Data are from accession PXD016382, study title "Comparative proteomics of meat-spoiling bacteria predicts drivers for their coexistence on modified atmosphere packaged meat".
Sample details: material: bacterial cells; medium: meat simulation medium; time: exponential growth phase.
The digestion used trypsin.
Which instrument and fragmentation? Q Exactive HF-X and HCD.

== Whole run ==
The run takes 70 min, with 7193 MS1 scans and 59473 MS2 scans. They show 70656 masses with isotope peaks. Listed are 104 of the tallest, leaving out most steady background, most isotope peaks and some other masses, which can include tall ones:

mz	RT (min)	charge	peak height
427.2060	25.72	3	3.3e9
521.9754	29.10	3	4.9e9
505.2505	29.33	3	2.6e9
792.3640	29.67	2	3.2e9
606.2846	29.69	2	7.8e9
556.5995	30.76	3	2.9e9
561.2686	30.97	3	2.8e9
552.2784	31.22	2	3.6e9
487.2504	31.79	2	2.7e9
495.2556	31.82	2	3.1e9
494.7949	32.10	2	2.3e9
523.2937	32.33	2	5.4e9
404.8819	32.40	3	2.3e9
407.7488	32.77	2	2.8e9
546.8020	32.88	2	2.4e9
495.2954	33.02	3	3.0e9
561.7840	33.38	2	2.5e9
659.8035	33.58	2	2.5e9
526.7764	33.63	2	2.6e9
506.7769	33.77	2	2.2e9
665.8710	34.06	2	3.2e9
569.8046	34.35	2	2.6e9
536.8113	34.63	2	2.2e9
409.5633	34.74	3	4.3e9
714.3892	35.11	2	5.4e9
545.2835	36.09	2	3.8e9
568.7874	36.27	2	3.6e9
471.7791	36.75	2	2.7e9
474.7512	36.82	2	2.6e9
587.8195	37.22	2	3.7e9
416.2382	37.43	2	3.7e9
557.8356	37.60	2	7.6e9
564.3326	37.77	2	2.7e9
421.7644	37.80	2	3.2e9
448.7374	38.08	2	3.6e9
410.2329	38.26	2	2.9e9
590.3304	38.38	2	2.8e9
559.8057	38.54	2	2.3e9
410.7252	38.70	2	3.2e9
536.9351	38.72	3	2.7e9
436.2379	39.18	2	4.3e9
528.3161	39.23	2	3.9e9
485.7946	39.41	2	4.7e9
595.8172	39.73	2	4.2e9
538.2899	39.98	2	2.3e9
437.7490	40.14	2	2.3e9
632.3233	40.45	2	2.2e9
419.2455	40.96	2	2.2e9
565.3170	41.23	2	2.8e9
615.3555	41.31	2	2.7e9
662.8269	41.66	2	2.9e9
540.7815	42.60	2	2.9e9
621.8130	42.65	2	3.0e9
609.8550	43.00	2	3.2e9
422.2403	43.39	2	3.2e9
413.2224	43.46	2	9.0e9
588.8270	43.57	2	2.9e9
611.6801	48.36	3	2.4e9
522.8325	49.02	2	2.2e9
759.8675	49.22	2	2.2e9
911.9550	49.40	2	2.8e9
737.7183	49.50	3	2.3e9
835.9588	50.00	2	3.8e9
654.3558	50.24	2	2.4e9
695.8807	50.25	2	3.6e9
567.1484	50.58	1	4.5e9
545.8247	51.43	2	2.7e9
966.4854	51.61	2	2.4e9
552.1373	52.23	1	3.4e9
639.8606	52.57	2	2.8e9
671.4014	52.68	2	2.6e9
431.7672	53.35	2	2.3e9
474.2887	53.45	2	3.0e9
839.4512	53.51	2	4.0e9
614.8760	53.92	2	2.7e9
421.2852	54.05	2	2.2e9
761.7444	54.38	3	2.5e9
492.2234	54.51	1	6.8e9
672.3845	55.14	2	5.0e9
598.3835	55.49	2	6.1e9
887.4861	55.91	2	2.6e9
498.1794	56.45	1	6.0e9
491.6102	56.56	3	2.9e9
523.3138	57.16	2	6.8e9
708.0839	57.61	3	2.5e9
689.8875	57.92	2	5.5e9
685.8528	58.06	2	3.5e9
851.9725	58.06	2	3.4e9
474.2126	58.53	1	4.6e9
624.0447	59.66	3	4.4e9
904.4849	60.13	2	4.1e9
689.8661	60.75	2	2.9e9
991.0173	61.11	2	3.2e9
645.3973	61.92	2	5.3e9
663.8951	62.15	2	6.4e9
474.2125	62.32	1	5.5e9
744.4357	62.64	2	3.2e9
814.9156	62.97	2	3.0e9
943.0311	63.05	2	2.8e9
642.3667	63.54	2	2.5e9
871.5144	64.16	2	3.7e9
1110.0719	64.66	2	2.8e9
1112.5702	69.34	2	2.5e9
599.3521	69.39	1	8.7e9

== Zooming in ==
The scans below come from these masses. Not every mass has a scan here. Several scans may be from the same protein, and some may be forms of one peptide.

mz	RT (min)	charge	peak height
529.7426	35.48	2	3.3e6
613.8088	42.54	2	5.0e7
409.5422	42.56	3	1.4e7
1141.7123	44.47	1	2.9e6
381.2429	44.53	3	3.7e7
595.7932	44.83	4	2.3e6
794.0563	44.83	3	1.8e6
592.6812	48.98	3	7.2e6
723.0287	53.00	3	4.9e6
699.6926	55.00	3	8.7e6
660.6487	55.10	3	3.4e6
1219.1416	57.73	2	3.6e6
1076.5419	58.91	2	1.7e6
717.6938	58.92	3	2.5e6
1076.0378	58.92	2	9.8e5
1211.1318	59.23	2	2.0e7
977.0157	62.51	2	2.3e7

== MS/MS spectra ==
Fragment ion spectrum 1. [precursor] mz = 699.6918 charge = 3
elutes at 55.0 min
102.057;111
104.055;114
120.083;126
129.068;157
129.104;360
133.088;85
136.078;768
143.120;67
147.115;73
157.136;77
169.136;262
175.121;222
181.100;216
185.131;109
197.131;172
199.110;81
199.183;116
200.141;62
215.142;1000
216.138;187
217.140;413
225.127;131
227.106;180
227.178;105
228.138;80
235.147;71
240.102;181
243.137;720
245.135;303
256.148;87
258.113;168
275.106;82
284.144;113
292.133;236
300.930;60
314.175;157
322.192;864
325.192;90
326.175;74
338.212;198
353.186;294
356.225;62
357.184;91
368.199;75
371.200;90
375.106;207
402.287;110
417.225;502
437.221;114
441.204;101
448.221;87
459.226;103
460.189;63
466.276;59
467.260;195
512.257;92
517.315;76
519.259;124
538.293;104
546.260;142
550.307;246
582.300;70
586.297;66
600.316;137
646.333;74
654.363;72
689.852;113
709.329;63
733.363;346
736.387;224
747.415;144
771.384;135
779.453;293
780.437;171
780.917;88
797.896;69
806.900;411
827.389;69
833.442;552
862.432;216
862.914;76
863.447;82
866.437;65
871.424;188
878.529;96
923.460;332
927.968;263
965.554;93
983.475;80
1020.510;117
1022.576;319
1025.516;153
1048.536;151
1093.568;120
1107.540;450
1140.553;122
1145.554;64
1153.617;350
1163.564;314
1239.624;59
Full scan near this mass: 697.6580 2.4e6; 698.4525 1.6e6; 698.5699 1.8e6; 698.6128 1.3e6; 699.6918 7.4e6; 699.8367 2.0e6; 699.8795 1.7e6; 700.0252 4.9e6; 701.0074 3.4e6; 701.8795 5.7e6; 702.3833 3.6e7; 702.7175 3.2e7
Top candidate: EIIEAYSKN(+0.98)GGTPWLDFR - 0.99
From: Peptidyl-prolyl cis-trans isomerase (CKN69_05290, A0A2R8A264)
Matched peaks: 102.057 a1; 120.083 imm F; 136.078 imm Y; 175.121 y1; 181.100 internal TP-H2O; 199.110 internal TP; 199.183 internal II-CO; 215.142 a2; 216.138 internal SK; 225.127 b2-H2O; 227.178 internal II; 243.137 b2; 256.148 internal PW-CO; 284.144 internal PW; 314.175 internal IEA; 322.192 y2; 338.212 b3-H2O; 356.225 b3; 417.225 y6^2+; 437.221 y3; 467.260 b4-H2O; 512.257 internal PWLD; 538.293 b5-H2O; 550.307 y4; 646.333 y11^2+; 689.852 y12^2+; 736.387 y5; 771.384 y13^2+; 797.896 y14-H2O^2+; 806.900 y14^2+; 833.442 y6; 862.914 y15-NH3^2+; 871.424 y15^2+; 927.968 y16^2+; 1048.536 y9; 1145.554 b11-H2O; 1163.564 b11

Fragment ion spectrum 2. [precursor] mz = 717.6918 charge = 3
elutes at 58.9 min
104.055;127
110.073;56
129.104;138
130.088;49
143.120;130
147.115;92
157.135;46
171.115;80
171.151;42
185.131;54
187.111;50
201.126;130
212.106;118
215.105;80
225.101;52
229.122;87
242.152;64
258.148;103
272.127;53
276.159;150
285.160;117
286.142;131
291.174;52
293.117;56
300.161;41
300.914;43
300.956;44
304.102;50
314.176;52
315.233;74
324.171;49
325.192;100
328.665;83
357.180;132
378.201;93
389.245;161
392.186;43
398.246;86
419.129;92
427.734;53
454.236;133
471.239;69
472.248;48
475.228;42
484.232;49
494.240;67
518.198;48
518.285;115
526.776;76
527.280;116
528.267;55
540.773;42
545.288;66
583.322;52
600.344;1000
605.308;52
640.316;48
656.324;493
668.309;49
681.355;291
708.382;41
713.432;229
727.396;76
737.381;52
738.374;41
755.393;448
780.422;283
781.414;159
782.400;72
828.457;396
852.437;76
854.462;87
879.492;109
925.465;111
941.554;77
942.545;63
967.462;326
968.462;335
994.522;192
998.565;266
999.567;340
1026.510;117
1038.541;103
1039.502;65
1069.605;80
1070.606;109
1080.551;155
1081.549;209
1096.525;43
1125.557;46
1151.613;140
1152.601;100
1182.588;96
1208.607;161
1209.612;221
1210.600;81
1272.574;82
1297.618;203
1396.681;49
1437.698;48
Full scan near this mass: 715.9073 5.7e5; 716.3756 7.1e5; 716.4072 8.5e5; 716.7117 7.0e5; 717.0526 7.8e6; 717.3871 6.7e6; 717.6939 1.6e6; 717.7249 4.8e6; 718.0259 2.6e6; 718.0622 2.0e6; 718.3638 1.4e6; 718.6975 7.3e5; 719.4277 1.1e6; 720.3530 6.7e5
Top candidate: HSVFGQVVDGMDVVYEIEK - 0.90
From: Peptidyl-prolyl cis-trans isomerase (CKN69_05290, A0A2R8A264)
Matched peaks: 104.055 imm M; 110.073 imm H; 129.104 y1-H2O; 130.088 y1-NH3; 147.115 y1; 225.101 b2; 258.148 y2-H2O; 272.127 internal VDG; 276.159 y2; 285.160 internal GQV; 304.102 internal DGM; 314.176 internal VVD; 324.171 b3; 328.665 b6^2+; 378.201 b7^2+; 389.245 y3; 392.186 internal VYE; 419.129 internal DGMD; 427.734 b8^2+; 471.239 b4; 518.285 y4; 528.267 b5; 656.324 b6; 681.355 y5; 727.396 a7; 737.381 b7-H2O; 738.374 b7-NH3; 755.393 b7; 780.422 y6; 854.462 b8; 879.492 y7; 994.522 y8; 1026.510 b10; 1125.557 y9; 1182.588 y10; 1272.574 b12; 1297.618 y11; 1396.681 y12
Likely also present: GSDTLGHIADIAGLDIPNLEK/3 at m/z 717.05, with 600.344 y5; 668.309 b7; 713.432 y6; 828.457 y7; 852.437 b9; 967.462 b10; 998.565 y9; 1069.605 y10; 1080.551 b11; 1208.607 b13

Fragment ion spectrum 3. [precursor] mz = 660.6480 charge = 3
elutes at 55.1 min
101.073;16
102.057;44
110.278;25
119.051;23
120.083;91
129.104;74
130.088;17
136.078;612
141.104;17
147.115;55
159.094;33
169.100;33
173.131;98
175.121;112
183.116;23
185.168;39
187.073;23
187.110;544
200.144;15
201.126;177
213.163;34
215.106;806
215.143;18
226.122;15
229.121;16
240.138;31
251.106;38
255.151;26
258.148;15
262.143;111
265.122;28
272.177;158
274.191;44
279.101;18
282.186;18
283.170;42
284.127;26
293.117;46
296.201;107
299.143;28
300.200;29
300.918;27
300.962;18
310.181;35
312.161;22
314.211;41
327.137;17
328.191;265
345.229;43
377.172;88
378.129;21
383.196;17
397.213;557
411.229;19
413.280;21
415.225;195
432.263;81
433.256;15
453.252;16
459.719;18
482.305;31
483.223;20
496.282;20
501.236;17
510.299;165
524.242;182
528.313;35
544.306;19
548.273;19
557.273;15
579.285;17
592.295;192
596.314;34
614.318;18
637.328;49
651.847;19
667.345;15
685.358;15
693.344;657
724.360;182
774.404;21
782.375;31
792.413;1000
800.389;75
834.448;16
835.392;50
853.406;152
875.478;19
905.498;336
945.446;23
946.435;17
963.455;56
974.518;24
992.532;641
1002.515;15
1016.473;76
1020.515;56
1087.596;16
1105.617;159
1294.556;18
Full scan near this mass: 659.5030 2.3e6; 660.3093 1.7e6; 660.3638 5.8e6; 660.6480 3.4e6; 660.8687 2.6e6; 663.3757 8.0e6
Top candidate: EKENIADYYESIFDDK with an M+1 precursor - 0.99
From: Insulinase family protein (CKN69_12495, A0A5F0MDD5)
Matched peaks: 102.057 a1; 120.083 imm F; 129.104 y1-H2O; 130.088 y1-NH3; 136.078 imm Y; 147.115 y1; 240.138 b2-H2O; 258.148 b2; 262.143 y2; 377.172 y3; 483.223 b4-H2O; 501.236 b4; 524.242 y4; 596.314 b5-H2O; 614.318 b5; 637.328 y5; 667.345 b6-H2O; 685.358 b6; 724.360 y6; 782.375 b7-H2O; 800.389 b7; 835.392 y7-H2O; 853.406 y7; 945.446 b8-H2O; 946.435 b8-NH3; 963.455 b8; 1016.473 y8; 1294.556 y10

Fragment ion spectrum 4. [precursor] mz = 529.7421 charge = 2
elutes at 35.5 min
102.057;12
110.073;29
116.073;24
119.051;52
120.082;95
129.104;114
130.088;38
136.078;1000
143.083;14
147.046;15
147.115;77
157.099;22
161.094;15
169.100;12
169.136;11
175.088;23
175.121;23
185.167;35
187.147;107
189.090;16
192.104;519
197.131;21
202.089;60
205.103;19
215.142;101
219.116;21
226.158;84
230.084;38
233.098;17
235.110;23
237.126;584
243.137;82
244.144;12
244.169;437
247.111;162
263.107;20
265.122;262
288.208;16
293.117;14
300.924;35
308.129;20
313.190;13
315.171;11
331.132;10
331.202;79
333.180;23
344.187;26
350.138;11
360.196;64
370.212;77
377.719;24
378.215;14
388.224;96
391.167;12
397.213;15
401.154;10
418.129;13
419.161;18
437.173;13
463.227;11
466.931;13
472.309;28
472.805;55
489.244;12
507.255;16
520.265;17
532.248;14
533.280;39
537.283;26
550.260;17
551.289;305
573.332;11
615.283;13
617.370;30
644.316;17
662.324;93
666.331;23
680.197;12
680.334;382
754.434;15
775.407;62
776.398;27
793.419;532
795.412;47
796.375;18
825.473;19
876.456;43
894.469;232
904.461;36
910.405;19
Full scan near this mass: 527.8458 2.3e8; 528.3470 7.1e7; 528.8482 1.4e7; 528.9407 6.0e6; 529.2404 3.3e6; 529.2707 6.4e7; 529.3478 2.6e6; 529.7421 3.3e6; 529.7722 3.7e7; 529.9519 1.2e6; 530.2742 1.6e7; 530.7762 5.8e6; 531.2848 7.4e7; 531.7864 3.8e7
Top candidate: FDEETFNR with an M+1 precursor - 0.55
From: Insulinase family protein (CKN69_12495, A0A5F0MDD5), if the peptide is right
Matched peaks: 102.057 imm E; 120.082 imm F; 175.121 y1; 235.110 a2; 263.107 b2; 520.265 y4-NH3; 537.283 y4; 666.331 y5; 910.405 y7

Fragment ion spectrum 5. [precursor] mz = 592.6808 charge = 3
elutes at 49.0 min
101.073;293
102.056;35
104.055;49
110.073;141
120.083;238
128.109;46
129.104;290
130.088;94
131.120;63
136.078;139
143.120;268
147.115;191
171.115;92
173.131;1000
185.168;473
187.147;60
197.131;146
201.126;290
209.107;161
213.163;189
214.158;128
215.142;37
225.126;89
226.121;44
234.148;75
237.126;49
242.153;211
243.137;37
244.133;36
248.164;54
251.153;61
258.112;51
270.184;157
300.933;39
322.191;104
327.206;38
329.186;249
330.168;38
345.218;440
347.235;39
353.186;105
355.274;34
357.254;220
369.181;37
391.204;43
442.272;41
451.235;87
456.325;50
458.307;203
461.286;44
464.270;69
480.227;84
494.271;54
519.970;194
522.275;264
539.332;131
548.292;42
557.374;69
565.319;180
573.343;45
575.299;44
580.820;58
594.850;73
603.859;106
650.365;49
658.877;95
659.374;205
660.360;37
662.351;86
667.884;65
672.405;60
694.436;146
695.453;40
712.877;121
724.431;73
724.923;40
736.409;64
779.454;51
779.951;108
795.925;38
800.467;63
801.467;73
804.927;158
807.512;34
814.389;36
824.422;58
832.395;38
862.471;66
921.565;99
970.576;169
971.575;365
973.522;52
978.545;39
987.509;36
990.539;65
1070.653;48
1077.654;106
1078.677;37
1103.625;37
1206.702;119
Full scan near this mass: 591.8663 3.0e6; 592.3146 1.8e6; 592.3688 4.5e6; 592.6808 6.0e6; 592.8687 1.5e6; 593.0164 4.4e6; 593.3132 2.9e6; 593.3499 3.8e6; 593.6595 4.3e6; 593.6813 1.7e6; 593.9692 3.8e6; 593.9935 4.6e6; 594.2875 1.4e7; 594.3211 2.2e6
Top candidate: SIQLQEGVNIHVLPTK - 0.99
From: Insulinase family protein (CKN69_12495, A0A5F0MDD5)
Matched peaks: 101.073 imm Q; 102.056 imm E; 110.073 imm H; 129.104 y1-H2O; 130.088 y1-NH3; 147.115 y1; 173.131 a2; 201.126 b2; 248.164 y2; 270.184 y5-H2O^2+; 327.206 y3-H2O; 329.186 b3; 345.218 y3; 442.272 b4; 458.307 y4; 461.286 y8^2+; 464.270 internal VNIH; 539.332 y10^2+; 557.374 y5; 594.850 y11-H2O^2+; 603.859 y11^2+; 658.877 y12-H2O^2+; 659.374 y12-NH3^2+; 667.884 y12^2+; 694.436 y6; 724.431 y13^2+; 779.454 y14-H2O^2+; 779.951 y14-NH3^2+; 921.565 y8; 1077.654 y10; 1206.702 y11
Likely also present: IVGLQTDVPLK/2 at m/z 591.87, with 213.163 b2; 357.254 y3; 456.325 y4; 672.405 y6; 800.467 y7; 970.576 y9

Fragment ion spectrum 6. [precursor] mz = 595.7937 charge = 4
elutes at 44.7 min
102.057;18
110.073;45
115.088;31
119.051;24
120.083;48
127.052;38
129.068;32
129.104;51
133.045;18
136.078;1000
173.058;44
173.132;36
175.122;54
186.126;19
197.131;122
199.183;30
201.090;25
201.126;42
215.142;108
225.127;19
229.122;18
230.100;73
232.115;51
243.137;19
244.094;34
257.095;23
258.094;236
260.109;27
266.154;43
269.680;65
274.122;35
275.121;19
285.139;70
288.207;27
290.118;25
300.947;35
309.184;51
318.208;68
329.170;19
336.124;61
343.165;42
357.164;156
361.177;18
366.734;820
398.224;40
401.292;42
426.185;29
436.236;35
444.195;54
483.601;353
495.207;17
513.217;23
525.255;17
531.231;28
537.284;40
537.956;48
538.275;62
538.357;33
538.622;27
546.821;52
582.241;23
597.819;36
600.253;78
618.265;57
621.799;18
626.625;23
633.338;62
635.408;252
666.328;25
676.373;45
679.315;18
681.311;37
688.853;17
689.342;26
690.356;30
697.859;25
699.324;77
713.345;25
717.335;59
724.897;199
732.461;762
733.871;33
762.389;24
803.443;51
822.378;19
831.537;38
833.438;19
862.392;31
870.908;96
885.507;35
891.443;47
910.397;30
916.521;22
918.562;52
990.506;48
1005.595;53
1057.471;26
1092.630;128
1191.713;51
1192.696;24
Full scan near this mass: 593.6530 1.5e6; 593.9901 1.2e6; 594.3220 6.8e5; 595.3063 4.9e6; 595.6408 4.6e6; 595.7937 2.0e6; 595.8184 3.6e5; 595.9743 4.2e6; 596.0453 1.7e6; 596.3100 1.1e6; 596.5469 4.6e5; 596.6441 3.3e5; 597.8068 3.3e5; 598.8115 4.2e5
Top candidate: EILFHPNATDGKFDEETFNR - 0.90
From: Insulinase family protein (CKN69_12495, A0A5F0MDD5)
Matched peaks: 102.057 a1; 110.073 imm H; 120.083 imm F; 175.122 y1; 215.142 a2; 225.127 b2-H2O; 243.137 b2; 436.236 y3; 537.284 y4; 621.799 y10^2+; 626.625 y16^3+; 666.328 y5; 679.315 y11^2+; 713.345 y18^3+; 822.378 y14^2+; 833.438 b7-H2O; 862.392 y15-NH3^2+; 870.908 y15^2+; 910.397 y7; 1057.471 y8
Likely also present: GDYPC(+57.02)VSSSVPPHLLR/3 at m/z 595.31, with 173.058 b2; 288.207 y2; 336.124 b3; 401.292 y3; 635.408 y5; 732.461 y6; 918.562 y8; 1005.595 y9; 1092.630 y10

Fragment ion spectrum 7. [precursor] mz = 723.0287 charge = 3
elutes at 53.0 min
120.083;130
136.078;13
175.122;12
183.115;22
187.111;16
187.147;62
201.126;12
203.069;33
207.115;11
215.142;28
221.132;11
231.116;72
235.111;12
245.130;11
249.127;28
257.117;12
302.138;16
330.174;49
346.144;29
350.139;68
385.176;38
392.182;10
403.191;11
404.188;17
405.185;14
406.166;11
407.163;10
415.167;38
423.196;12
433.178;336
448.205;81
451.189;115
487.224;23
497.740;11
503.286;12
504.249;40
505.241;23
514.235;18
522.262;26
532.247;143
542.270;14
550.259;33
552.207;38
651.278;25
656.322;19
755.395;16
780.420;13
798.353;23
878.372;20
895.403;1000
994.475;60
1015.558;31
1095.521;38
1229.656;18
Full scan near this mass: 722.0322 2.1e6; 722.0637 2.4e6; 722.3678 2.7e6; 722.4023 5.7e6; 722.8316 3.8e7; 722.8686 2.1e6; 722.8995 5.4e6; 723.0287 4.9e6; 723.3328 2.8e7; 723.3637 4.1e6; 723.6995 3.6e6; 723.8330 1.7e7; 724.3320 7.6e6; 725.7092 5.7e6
Compared with scan 2, this peptide measures about 16.01 Da heavier. Recurring here: that scan's b6, b7 and y6.
Top candidate: HSVFGQVVDGM(+15.99)DVVYEIEK - 0.60
From: Peptidyl-prolyl cis-trans isomerase (CKN69_05290, A0A2R8A264), if the peptide is right
Matched peaks: 120.083 imm F; 136.078 imm Y; 505.241 b10-NH3^2+; 656.322 b6; 755.395 b7; 780.420 y6

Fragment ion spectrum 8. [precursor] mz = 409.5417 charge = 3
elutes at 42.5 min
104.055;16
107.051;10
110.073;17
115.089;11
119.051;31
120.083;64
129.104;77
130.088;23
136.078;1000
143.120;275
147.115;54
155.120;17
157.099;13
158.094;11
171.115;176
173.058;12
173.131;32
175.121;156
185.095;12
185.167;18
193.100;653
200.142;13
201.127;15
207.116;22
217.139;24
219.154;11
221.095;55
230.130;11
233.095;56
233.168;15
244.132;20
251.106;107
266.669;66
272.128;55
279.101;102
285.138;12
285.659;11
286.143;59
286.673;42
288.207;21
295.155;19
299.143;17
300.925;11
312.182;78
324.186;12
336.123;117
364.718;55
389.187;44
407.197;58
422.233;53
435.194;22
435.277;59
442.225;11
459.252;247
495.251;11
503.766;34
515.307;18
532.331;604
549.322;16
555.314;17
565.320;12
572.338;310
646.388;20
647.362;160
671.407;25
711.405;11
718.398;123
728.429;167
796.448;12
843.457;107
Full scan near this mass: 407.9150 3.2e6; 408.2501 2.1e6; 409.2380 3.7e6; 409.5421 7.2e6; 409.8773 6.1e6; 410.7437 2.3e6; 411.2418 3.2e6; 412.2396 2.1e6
Top candidate: GYYDGVIFHR - 0.99
From: Peptidyl-prolyl cis-trans isomerase (CKN69_05290, A0A2R8A264)
Matched peaks: 110.073 imm H; 120.083 imm F; 129.104 internal GV-CO; 136.078 imm Y; 157.099 internal GV; 158.094 y1-NH3; 173.058 internal DG; 175.121 y1; 193.100 a2; 221.095 b2; 230.130 y3^2+; 251.106 internal YD-CO; 272.128 internal DGV; 279.101 internal YD; 285.138 internal FH; 286.673 y4^2+; 295.155 y2-NH3; 312.182 y2; 336.123 internal YDG; 364.718 y6^2+; 422.233 y7^2+; 435.194 internal YDGV; 442.225 y3-NH3; 459.252 y3; 495.251 y8-NH3^2+; 503.766 y8^2+; 555.314 y4-NH3; 572.338 y4; 671.407 y5; 711.405 y6-NH3; 728.429 y6; 843.457 y7
Likely also present: VADPFLR/2 at m/z 409.24, with 171.115 b2; 286.143 b3; 288.207 y2; 435.277 y3; 532.331 y4; 647.362 y5; 718.398 y6

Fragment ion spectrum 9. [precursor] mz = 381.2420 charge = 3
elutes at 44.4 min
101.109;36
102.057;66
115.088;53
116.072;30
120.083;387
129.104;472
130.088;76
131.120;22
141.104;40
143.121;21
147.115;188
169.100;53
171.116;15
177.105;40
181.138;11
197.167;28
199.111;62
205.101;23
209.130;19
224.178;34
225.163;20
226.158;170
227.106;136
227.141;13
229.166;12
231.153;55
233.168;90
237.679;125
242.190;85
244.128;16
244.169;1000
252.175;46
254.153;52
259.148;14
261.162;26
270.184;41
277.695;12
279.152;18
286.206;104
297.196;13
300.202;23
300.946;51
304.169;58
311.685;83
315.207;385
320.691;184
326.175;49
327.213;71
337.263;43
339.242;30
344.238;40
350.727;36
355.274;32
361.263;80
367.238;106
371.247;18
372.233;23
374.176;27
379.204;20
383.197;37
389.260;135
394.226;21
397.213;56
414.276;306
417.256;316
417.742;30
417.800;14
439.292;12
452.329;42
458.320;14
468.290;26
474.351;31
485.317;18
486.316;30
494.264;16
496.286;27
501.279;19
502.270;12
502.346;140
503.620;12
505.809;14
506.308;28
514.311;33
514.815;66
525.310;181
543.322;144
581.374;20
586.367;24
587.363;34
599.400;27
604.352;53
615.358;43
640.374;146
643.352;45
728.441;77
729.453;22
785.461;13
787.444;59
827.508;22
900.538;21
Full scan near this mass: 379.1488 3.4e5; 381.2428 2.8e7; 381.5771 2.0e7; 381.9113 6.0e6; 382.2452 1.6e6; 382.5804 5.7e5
Top candidate: IKLFPEVAPK - 0.99
From: Peptidyl-prolyl cis-trans isomerase (CKN69_05290, A0A2R8A264)
Matched peaks: 101.109 imm K; 102.057 imm E; 120.083 imm F; 129.104 y1-H2O; 130.088 y1-NH3; 141.104 internal AP-CO; 143.121 internal VA-CO; 147.115 y1; 169.100 internal AP; 171.116 internal VA; 199.111 internal PE-CO; 224.178 b2-H2O; 225.163 b2-NH3; 226.158 y2-H2O; 227.106 internal PE; 227.141 y2-NH3; 233.168 internal LF-CO; 242.190 b2; 244.169 y2; 261.162 internal LF; 297.196 y3-H2O; 300.202 b5^2+; 311.685 y6-H2O^2+; 315.207 y3; 320.691 y6^2+; 326.175 internal PEV; 337.263 b3-H2O; 355.274 b3; 374.176 internal FPE; 389.260 internal KLF; 394.226 y7^2+; 397.213 internal PEVA; 414.276 y4; 474.351 a4; 485.317 b4-NH3; 486.316 internal KLFP; 494.264 internal PEVAP; 502.346 b4; 505.809 y9-H2O^2+; 506.308 y9-NH3^2+; 514.815 y9^2+; 525.310 y5-H2O; 543.322 y5; 599.400 b5; 640.374 y6; 728.441 b6; 787.444 y7; 827.508 b7; 900.538 y8

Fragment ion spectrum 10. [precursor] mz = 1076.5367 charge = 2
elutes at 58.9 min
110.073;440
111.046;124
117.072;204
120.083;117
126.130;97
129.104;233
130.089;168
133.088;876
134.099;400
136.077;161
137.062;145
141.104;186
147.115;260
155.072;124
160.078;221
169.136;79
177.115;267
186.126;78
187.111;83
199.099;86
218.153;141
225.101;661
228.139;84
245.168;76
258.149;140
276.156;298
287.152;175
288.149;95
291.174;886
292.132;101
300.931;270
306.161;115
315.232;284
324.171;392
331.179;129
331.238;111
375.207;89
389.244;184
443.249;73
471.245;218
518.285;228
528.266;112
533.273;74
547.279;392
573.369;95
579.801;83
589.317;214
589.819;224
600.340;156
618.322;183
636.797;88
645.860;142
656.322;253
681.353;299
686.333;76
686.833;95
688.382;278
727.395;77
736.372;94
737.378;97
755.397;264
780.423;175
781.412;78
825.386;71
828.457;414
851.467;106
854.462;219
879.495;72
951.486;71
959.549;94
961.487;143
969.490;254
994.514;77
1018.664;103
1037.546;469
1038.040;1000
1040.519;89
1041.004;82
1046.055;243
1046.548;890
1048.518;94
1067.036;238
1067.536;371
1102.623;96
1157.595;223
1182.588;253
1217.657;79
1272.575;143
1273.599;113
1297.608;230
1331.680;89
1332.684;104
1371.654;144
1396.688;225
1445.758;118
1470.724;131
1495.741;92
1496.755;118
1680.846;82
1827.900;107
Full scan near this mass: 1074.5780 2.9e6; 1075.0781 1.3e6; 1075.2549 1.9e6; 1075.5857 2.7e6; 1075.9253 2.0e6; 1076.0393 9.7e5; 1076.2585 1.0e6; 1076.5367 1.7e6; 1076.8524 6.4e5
Top candidate: HSVFGQVVDGMDVVYEIEK with an M+1 precursor - 0.99
From: Peptidyl-prolyl cis-trans isomerase (CKN69_05290, A0A2R8A264)
Matched peaks: 110.073 imm H; 120.083 imm F; 129.104 y1-H2O; 130.089 y1-NH3; 136.077 imm Y; 147.115 y1; 225.101 b2; 258.149 y2-H2O; 276.156 y2; 306.161 b3-H2O; 324.171 b3; 389.244 y3; 443.249 a4; 471.245 b4; 518.285 y4; 528.266 b5; 636.797 b12^2+; 656.322 b6; 681.353 y5; 686.333 b13^2+; 686.833 b13^2+ M+1; 727.395 a7; 737.378 b7-H2O; 755.397 b7; 780.423 y6; 854.462 b8; 879.495 y7; 951.486 b9-H2O; 969.490 b9; 994.514 y8; 1067.036 prec-H2O^2+; 1067.536 prec-NH3^2+; 1182.588 y10; 1272.575 b12; 1297.608 y11; 1371.654 b13; 1396.688 y12; 1470.724 b14; 1495.741 y13; 1496.755 y13 M+1; 1680.846 y15; 1827.900 y16

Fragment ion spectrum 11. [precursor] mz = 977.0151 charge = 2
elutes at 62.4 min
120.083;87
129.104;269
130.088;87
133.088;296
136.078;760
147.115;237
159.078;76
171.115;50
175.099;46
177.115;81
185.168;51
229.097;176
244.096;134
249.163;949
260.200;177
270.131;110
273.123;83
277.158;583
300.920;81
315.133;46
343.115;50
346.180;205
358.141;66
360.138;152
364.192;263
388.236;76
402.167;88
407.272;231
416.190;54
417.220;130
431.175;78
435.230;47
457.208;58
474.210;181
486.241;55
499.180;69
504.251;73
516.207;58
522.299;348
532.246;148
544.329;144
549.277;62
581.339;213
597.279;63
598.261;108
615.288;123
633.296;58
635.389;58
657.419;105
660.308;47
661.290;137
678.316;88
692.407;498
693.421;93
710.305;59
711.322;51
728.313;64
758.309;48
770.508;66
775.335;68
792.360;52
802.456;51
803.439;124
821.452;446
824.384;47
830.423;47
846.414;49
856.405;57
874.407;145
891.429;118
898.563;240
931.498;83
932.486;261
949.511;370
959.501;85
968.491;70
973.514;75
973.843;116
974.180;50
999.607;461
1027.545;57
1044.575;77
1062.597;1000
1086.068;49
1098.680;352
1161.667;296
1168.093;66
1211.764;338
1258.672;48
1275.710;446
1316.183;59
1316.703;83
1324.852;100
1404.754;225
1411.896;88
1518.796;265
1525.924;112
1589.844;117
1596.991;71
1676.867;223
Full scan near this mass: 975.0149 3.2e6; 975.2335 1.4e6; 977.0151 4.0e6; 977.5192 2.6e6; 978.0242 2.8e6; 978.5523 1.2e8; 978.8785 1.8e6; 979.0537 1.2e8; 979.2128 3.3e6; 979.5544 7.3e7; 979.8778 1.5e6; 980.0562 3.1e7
Top candidate: YLSANENVLQEGIDFLK - 0.99
From: Insulinase family protein (CKN69_12495, A0A5F0MDD5)
Matched peaks: 120.083 imm F; 129.104 y1-H2O; 130.088 y1-NH3; 136.078 imm Y; 147.115 y1; 159.078 internal SA; 171.115 internal GI; 244.096 internal NE; 249.163 a2; 260.200 y2; 273.123 internal SAN; 277.158 b2; 315.133 internal ANE; 346.180 b3-H2O; 358.141 internal NEN; 364.192 b3; 402.167 internal SANE; 407.272 y3; 417.220 b4-H2O; 435.230 b4; 457.208 internal NENV; 522.299 y4; 532.246 b5-NH3; 549.277 b5; 581.339 y10^2+; 635.389 y5; 660.308 b6-H2O; 661.290 b6-NH3; 678.316 b6; 692.407 y6; 775.335 b7-NH3; 792.360 b7; 803.439 y7-H2O; 821.452 y7; 830.423 y15-NH3^2+; 874.407 b8-NH3; 891.429 b8; 931.498 y8-H2O; 932.486 y8-NH3; 949.511 y8; 1062.597 y9; 1161.667 y10; 1275.710 y11; 1404.754 y12; 1518.796 y13; 1589.844 y14; 1676.867 y15

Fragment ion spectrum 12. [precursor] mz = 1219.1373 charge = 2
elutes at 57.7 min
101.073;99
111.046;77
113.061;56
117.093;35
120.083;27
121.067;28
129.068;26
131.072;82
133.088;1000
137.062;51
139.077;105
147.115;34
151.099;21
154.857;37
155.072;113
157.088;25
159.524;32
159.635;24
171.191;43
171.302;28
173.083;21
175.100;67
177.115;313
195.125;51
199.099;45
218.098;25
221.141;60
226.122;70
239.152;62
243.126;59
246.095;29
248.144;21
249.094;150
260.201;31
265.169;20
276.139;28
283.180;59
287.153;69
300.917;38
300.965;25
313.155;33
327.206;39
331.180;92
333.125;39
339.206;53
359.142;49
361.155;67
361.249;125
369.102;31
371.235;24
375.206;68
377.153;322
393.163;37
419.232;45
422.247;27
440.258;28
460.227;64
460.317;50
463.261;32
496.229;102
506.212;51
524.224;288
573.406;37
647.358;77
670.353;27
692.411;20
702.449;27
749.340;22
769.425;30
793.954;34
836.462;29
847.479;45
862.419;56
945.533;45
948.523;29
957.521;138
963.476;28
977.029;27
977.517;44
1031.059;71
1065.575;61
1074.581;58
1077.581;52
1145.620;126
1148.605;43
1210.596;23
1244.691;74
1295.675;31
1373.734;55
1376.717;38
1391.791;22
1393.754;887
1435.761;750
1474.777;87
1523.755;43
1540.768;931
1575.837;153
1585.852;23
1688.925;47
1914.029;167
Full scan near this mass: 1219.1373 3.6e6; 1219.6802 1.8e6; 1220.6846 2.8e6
Top candidate: M(+15.99)TQFPQLTTEVAENEELVTLK - 0.90
From: Peptidyl-prolyl cis-trans isomerase (CKN69_05290, A0A2R8A264)
Matched peaks: 101.073 imm Q; 120.083 imm F; 147.115 y1; 249.094 b2; 260.201 y2; 313.155 b3-CH4SO; 339.206 internal PQL; 359.142 b3-H2O; 361.249 y3; 377.153 b3; 440.258 internal PQLT; 460.227 b4-CH4SO; 460.317 y4; 496.229 a4; 506.212 b4-H2O; 524.224 b4; 573.406 y5; 670.353 internal PQLTTE; 702.449 y6; 749.340 b6; 862.419 b7; 945.533 y8; 948.523 y17-H2O^2+; 957.521 y17^2+; 963.476 b8; 1031.059 y18^2+; 1074.581 y9; 1145.620 y10; 1244.691 y11; 1373.734 y12; 1474.777 y13; 1575.837 y14; 1688.925 y15; 1914.029 y17

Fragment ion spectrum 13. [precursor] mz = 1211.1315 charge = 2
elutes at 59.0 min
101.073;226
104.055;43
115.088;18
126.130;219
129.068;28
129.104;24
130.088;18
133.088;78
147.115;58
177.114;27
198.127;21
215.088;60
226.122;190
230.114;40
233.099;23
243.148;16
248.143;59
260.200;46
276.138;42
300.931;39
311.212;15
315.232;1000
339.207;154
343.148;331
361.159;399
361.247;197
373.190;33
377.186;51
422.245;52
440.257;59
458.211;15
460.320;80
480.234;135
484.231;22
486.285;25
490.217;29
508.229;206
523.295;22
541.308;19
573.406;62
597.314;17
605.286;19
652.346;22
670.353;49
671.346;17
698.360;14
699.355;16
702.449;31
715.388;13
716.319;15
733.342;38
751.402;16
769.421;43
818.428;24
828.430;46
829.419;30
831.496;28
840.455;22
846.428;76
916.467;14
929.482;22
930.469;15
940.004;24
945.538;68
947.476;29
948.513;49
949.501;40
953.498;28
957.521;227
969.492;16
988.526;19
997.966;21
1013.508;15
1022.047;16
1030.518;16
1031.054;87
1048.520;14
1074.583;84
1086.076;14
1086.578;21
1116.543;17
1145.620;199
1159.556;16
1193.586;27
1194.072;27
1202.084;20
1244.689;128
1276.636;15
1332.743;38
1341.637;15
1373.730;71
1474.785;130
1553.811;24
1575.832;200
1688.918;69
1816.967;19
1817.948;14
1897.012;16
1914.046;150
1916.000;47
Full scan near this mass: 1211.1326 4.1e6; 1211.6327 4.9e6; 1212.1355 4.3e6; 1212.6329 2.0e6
Relative to scan 12, the neutral mass is about 16.01 Da lighter. Recurring here: that scan's y11, y12, y13, y14, y15, y17, y17^2+ and y18^2+. Shifted by that mass: that scan's b6 to 733.342, b8 to 947.476.
Top candidate: MTQFPQLTTEVAENEELVTLK - 0.99
From: Peptidyl-prolyl cis-trans isomerase (CKN69_05290, A0A2R8A264)
Matched peaks: 101.073 imm Q; 104.055 imm M; 129.104 y1-H2O; 130.088 y1-NH3; 147.115 y1; 198.127 internal PQ-CO; 215.088 b2-H2O; 226.122 internal PQ; 233.099 b2; 248.143 internal QF-CO; 260.200 y2; 276.138 internal QF; 339.207 internal PQL; 343.148 b3-H2O; 361.159 b3; 361.247 y3; 373.190 internal QFP; 377.186 internal TQF; 440.257 internal PQLT; 460.320 y4; 480.234 a4; 490.217 b4-H2O; 508.229 b4; 541.308 internal PQLTT; 573.406 y5; 605.286 b5; 670.353 internal PQLTTE; 702.449 y6; 716.319 b6-NH3; 733.342 b6; 818.428 a7; 831.496 y7; 846.428 b7; 945.538 y8; 947.476 b8; 948.513 y17-H2O^2+; 957.521 y17^2+; 1022.047 y18-H2O^2+; 1030.518 b9-H2O; 1031.054 y18^2+; 1048.520 b9; 1074.583 y9; 1086.076 y19-H2O^2+; 1086.578 y19-NH3^2+; 1145.620 y10; 1159.556 b10-H2O; 1244.689 y11; 1276.636 b11; 1373.730 y12; 1474.785 y13; 1575.832 y14; 1688.918 y15; 1816.967 y16; 1897.012 y17-NH3; 1914.046 y17

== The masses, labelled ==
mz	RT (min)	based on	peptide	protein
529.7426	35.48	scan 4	FDEETFNR with an M+1 precursor (uncertain)	Insulinase family protein (A0A5F0MDD5), if the peptide is right
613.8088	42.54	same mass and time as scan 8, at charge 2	GYYDGVIFHR	Peptidyl-prolyl cis-trans isomerase (A0A2R8A264)
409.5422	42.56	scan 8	GYYDGVIFHR	Peptidyl-prolyl cis-trans isomerase (A0A2R8A264)
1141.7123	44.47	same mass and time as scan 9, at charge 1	IKLFPEVAPK	Peptidyl-prolyl cis-trans isomerase (A0A2R8A264)
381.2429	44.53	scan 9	IKLFPEVAPK	Peptidyl-prolyl cis-trans isomerase (A0A2R8A264)
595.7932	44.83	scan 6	EILFHPNATDGKFDEETFNR	Insulinase family protein (A0A5F0MDD5)
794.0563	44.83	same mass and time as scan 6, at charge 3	EILFHPNATDGKFDEETFNR	Insulinase family protein (A0A5F0MDD5)
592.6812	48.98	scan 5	SIQLQEGVNIHVLPTK	Insulinase family protein (A0A5F0MDD5)
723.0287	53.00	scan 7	HSVFGQVVDGM(+15.99)DVVYEIEK (uncertain)	Peptidyl-prolyl cis-trans isomerase (A0A2R8A264), if the peptide is right
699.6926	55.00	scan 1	EIIEAYSKN(+0.98)GGTPWLDFR	Peptidyl-prolyl cis-trans isomerase (A0A2R8A264)
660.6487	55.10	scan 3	EKENIADYYESIFDDK with an M+1 precursor	Insulinase family protein (A0A5F0MDD5)
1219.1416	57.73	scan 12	M(+15.99)TQFPQLTTEVAENEELVTLK	Peptidyl-prolyl cis-trans isomerase (A0A2R8A264)
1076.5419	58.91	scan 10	HSVFGQVVDGMDVVYEIEK with an M+1 precursor	Peptidyl-prolyl cis-trans isomerase (A0A2R8A264)
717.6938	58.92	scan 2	HSVFGQVVDGMDVVYEIEK	Peptidyl-prolyl cis-trans isomerase (A0A2R8A264)
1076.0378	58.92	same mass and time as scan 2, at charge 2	HSVFGQVVDGMDVVYEIEK	Peptidyl-prolyl cis-trans isomerase (A0A2R8A264)
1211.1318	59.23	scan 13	MTQFPQLTTEVAENEELVTLK	Peptidyl-prolyl cis-trans isomerase (A0A2R8A264)
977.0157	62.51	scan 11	YLSANENVLQEGIDFLK	Insulinase family protein (A0A5F0MDD5)

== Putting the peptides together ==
- Scans 1, 2, 8, 9, 10, 12 and 13: 5 peptides of Peptidyl-prolyl cis-trans isomerase (CKN69_05290, A0A2R8A264). These scans cover residues 1-21, 29-38, 50-59 and 139-175 of its 196 residues. Scan 7 may belong here too.
- Scans 3, 5, 6 and 11: 4 peptides of Insulinase family protein (CKN69_12495, A0A5F0MDD5). These scans cover residues 2-17 and 96-148 of its 420 residues. Scan 4 may belong here too.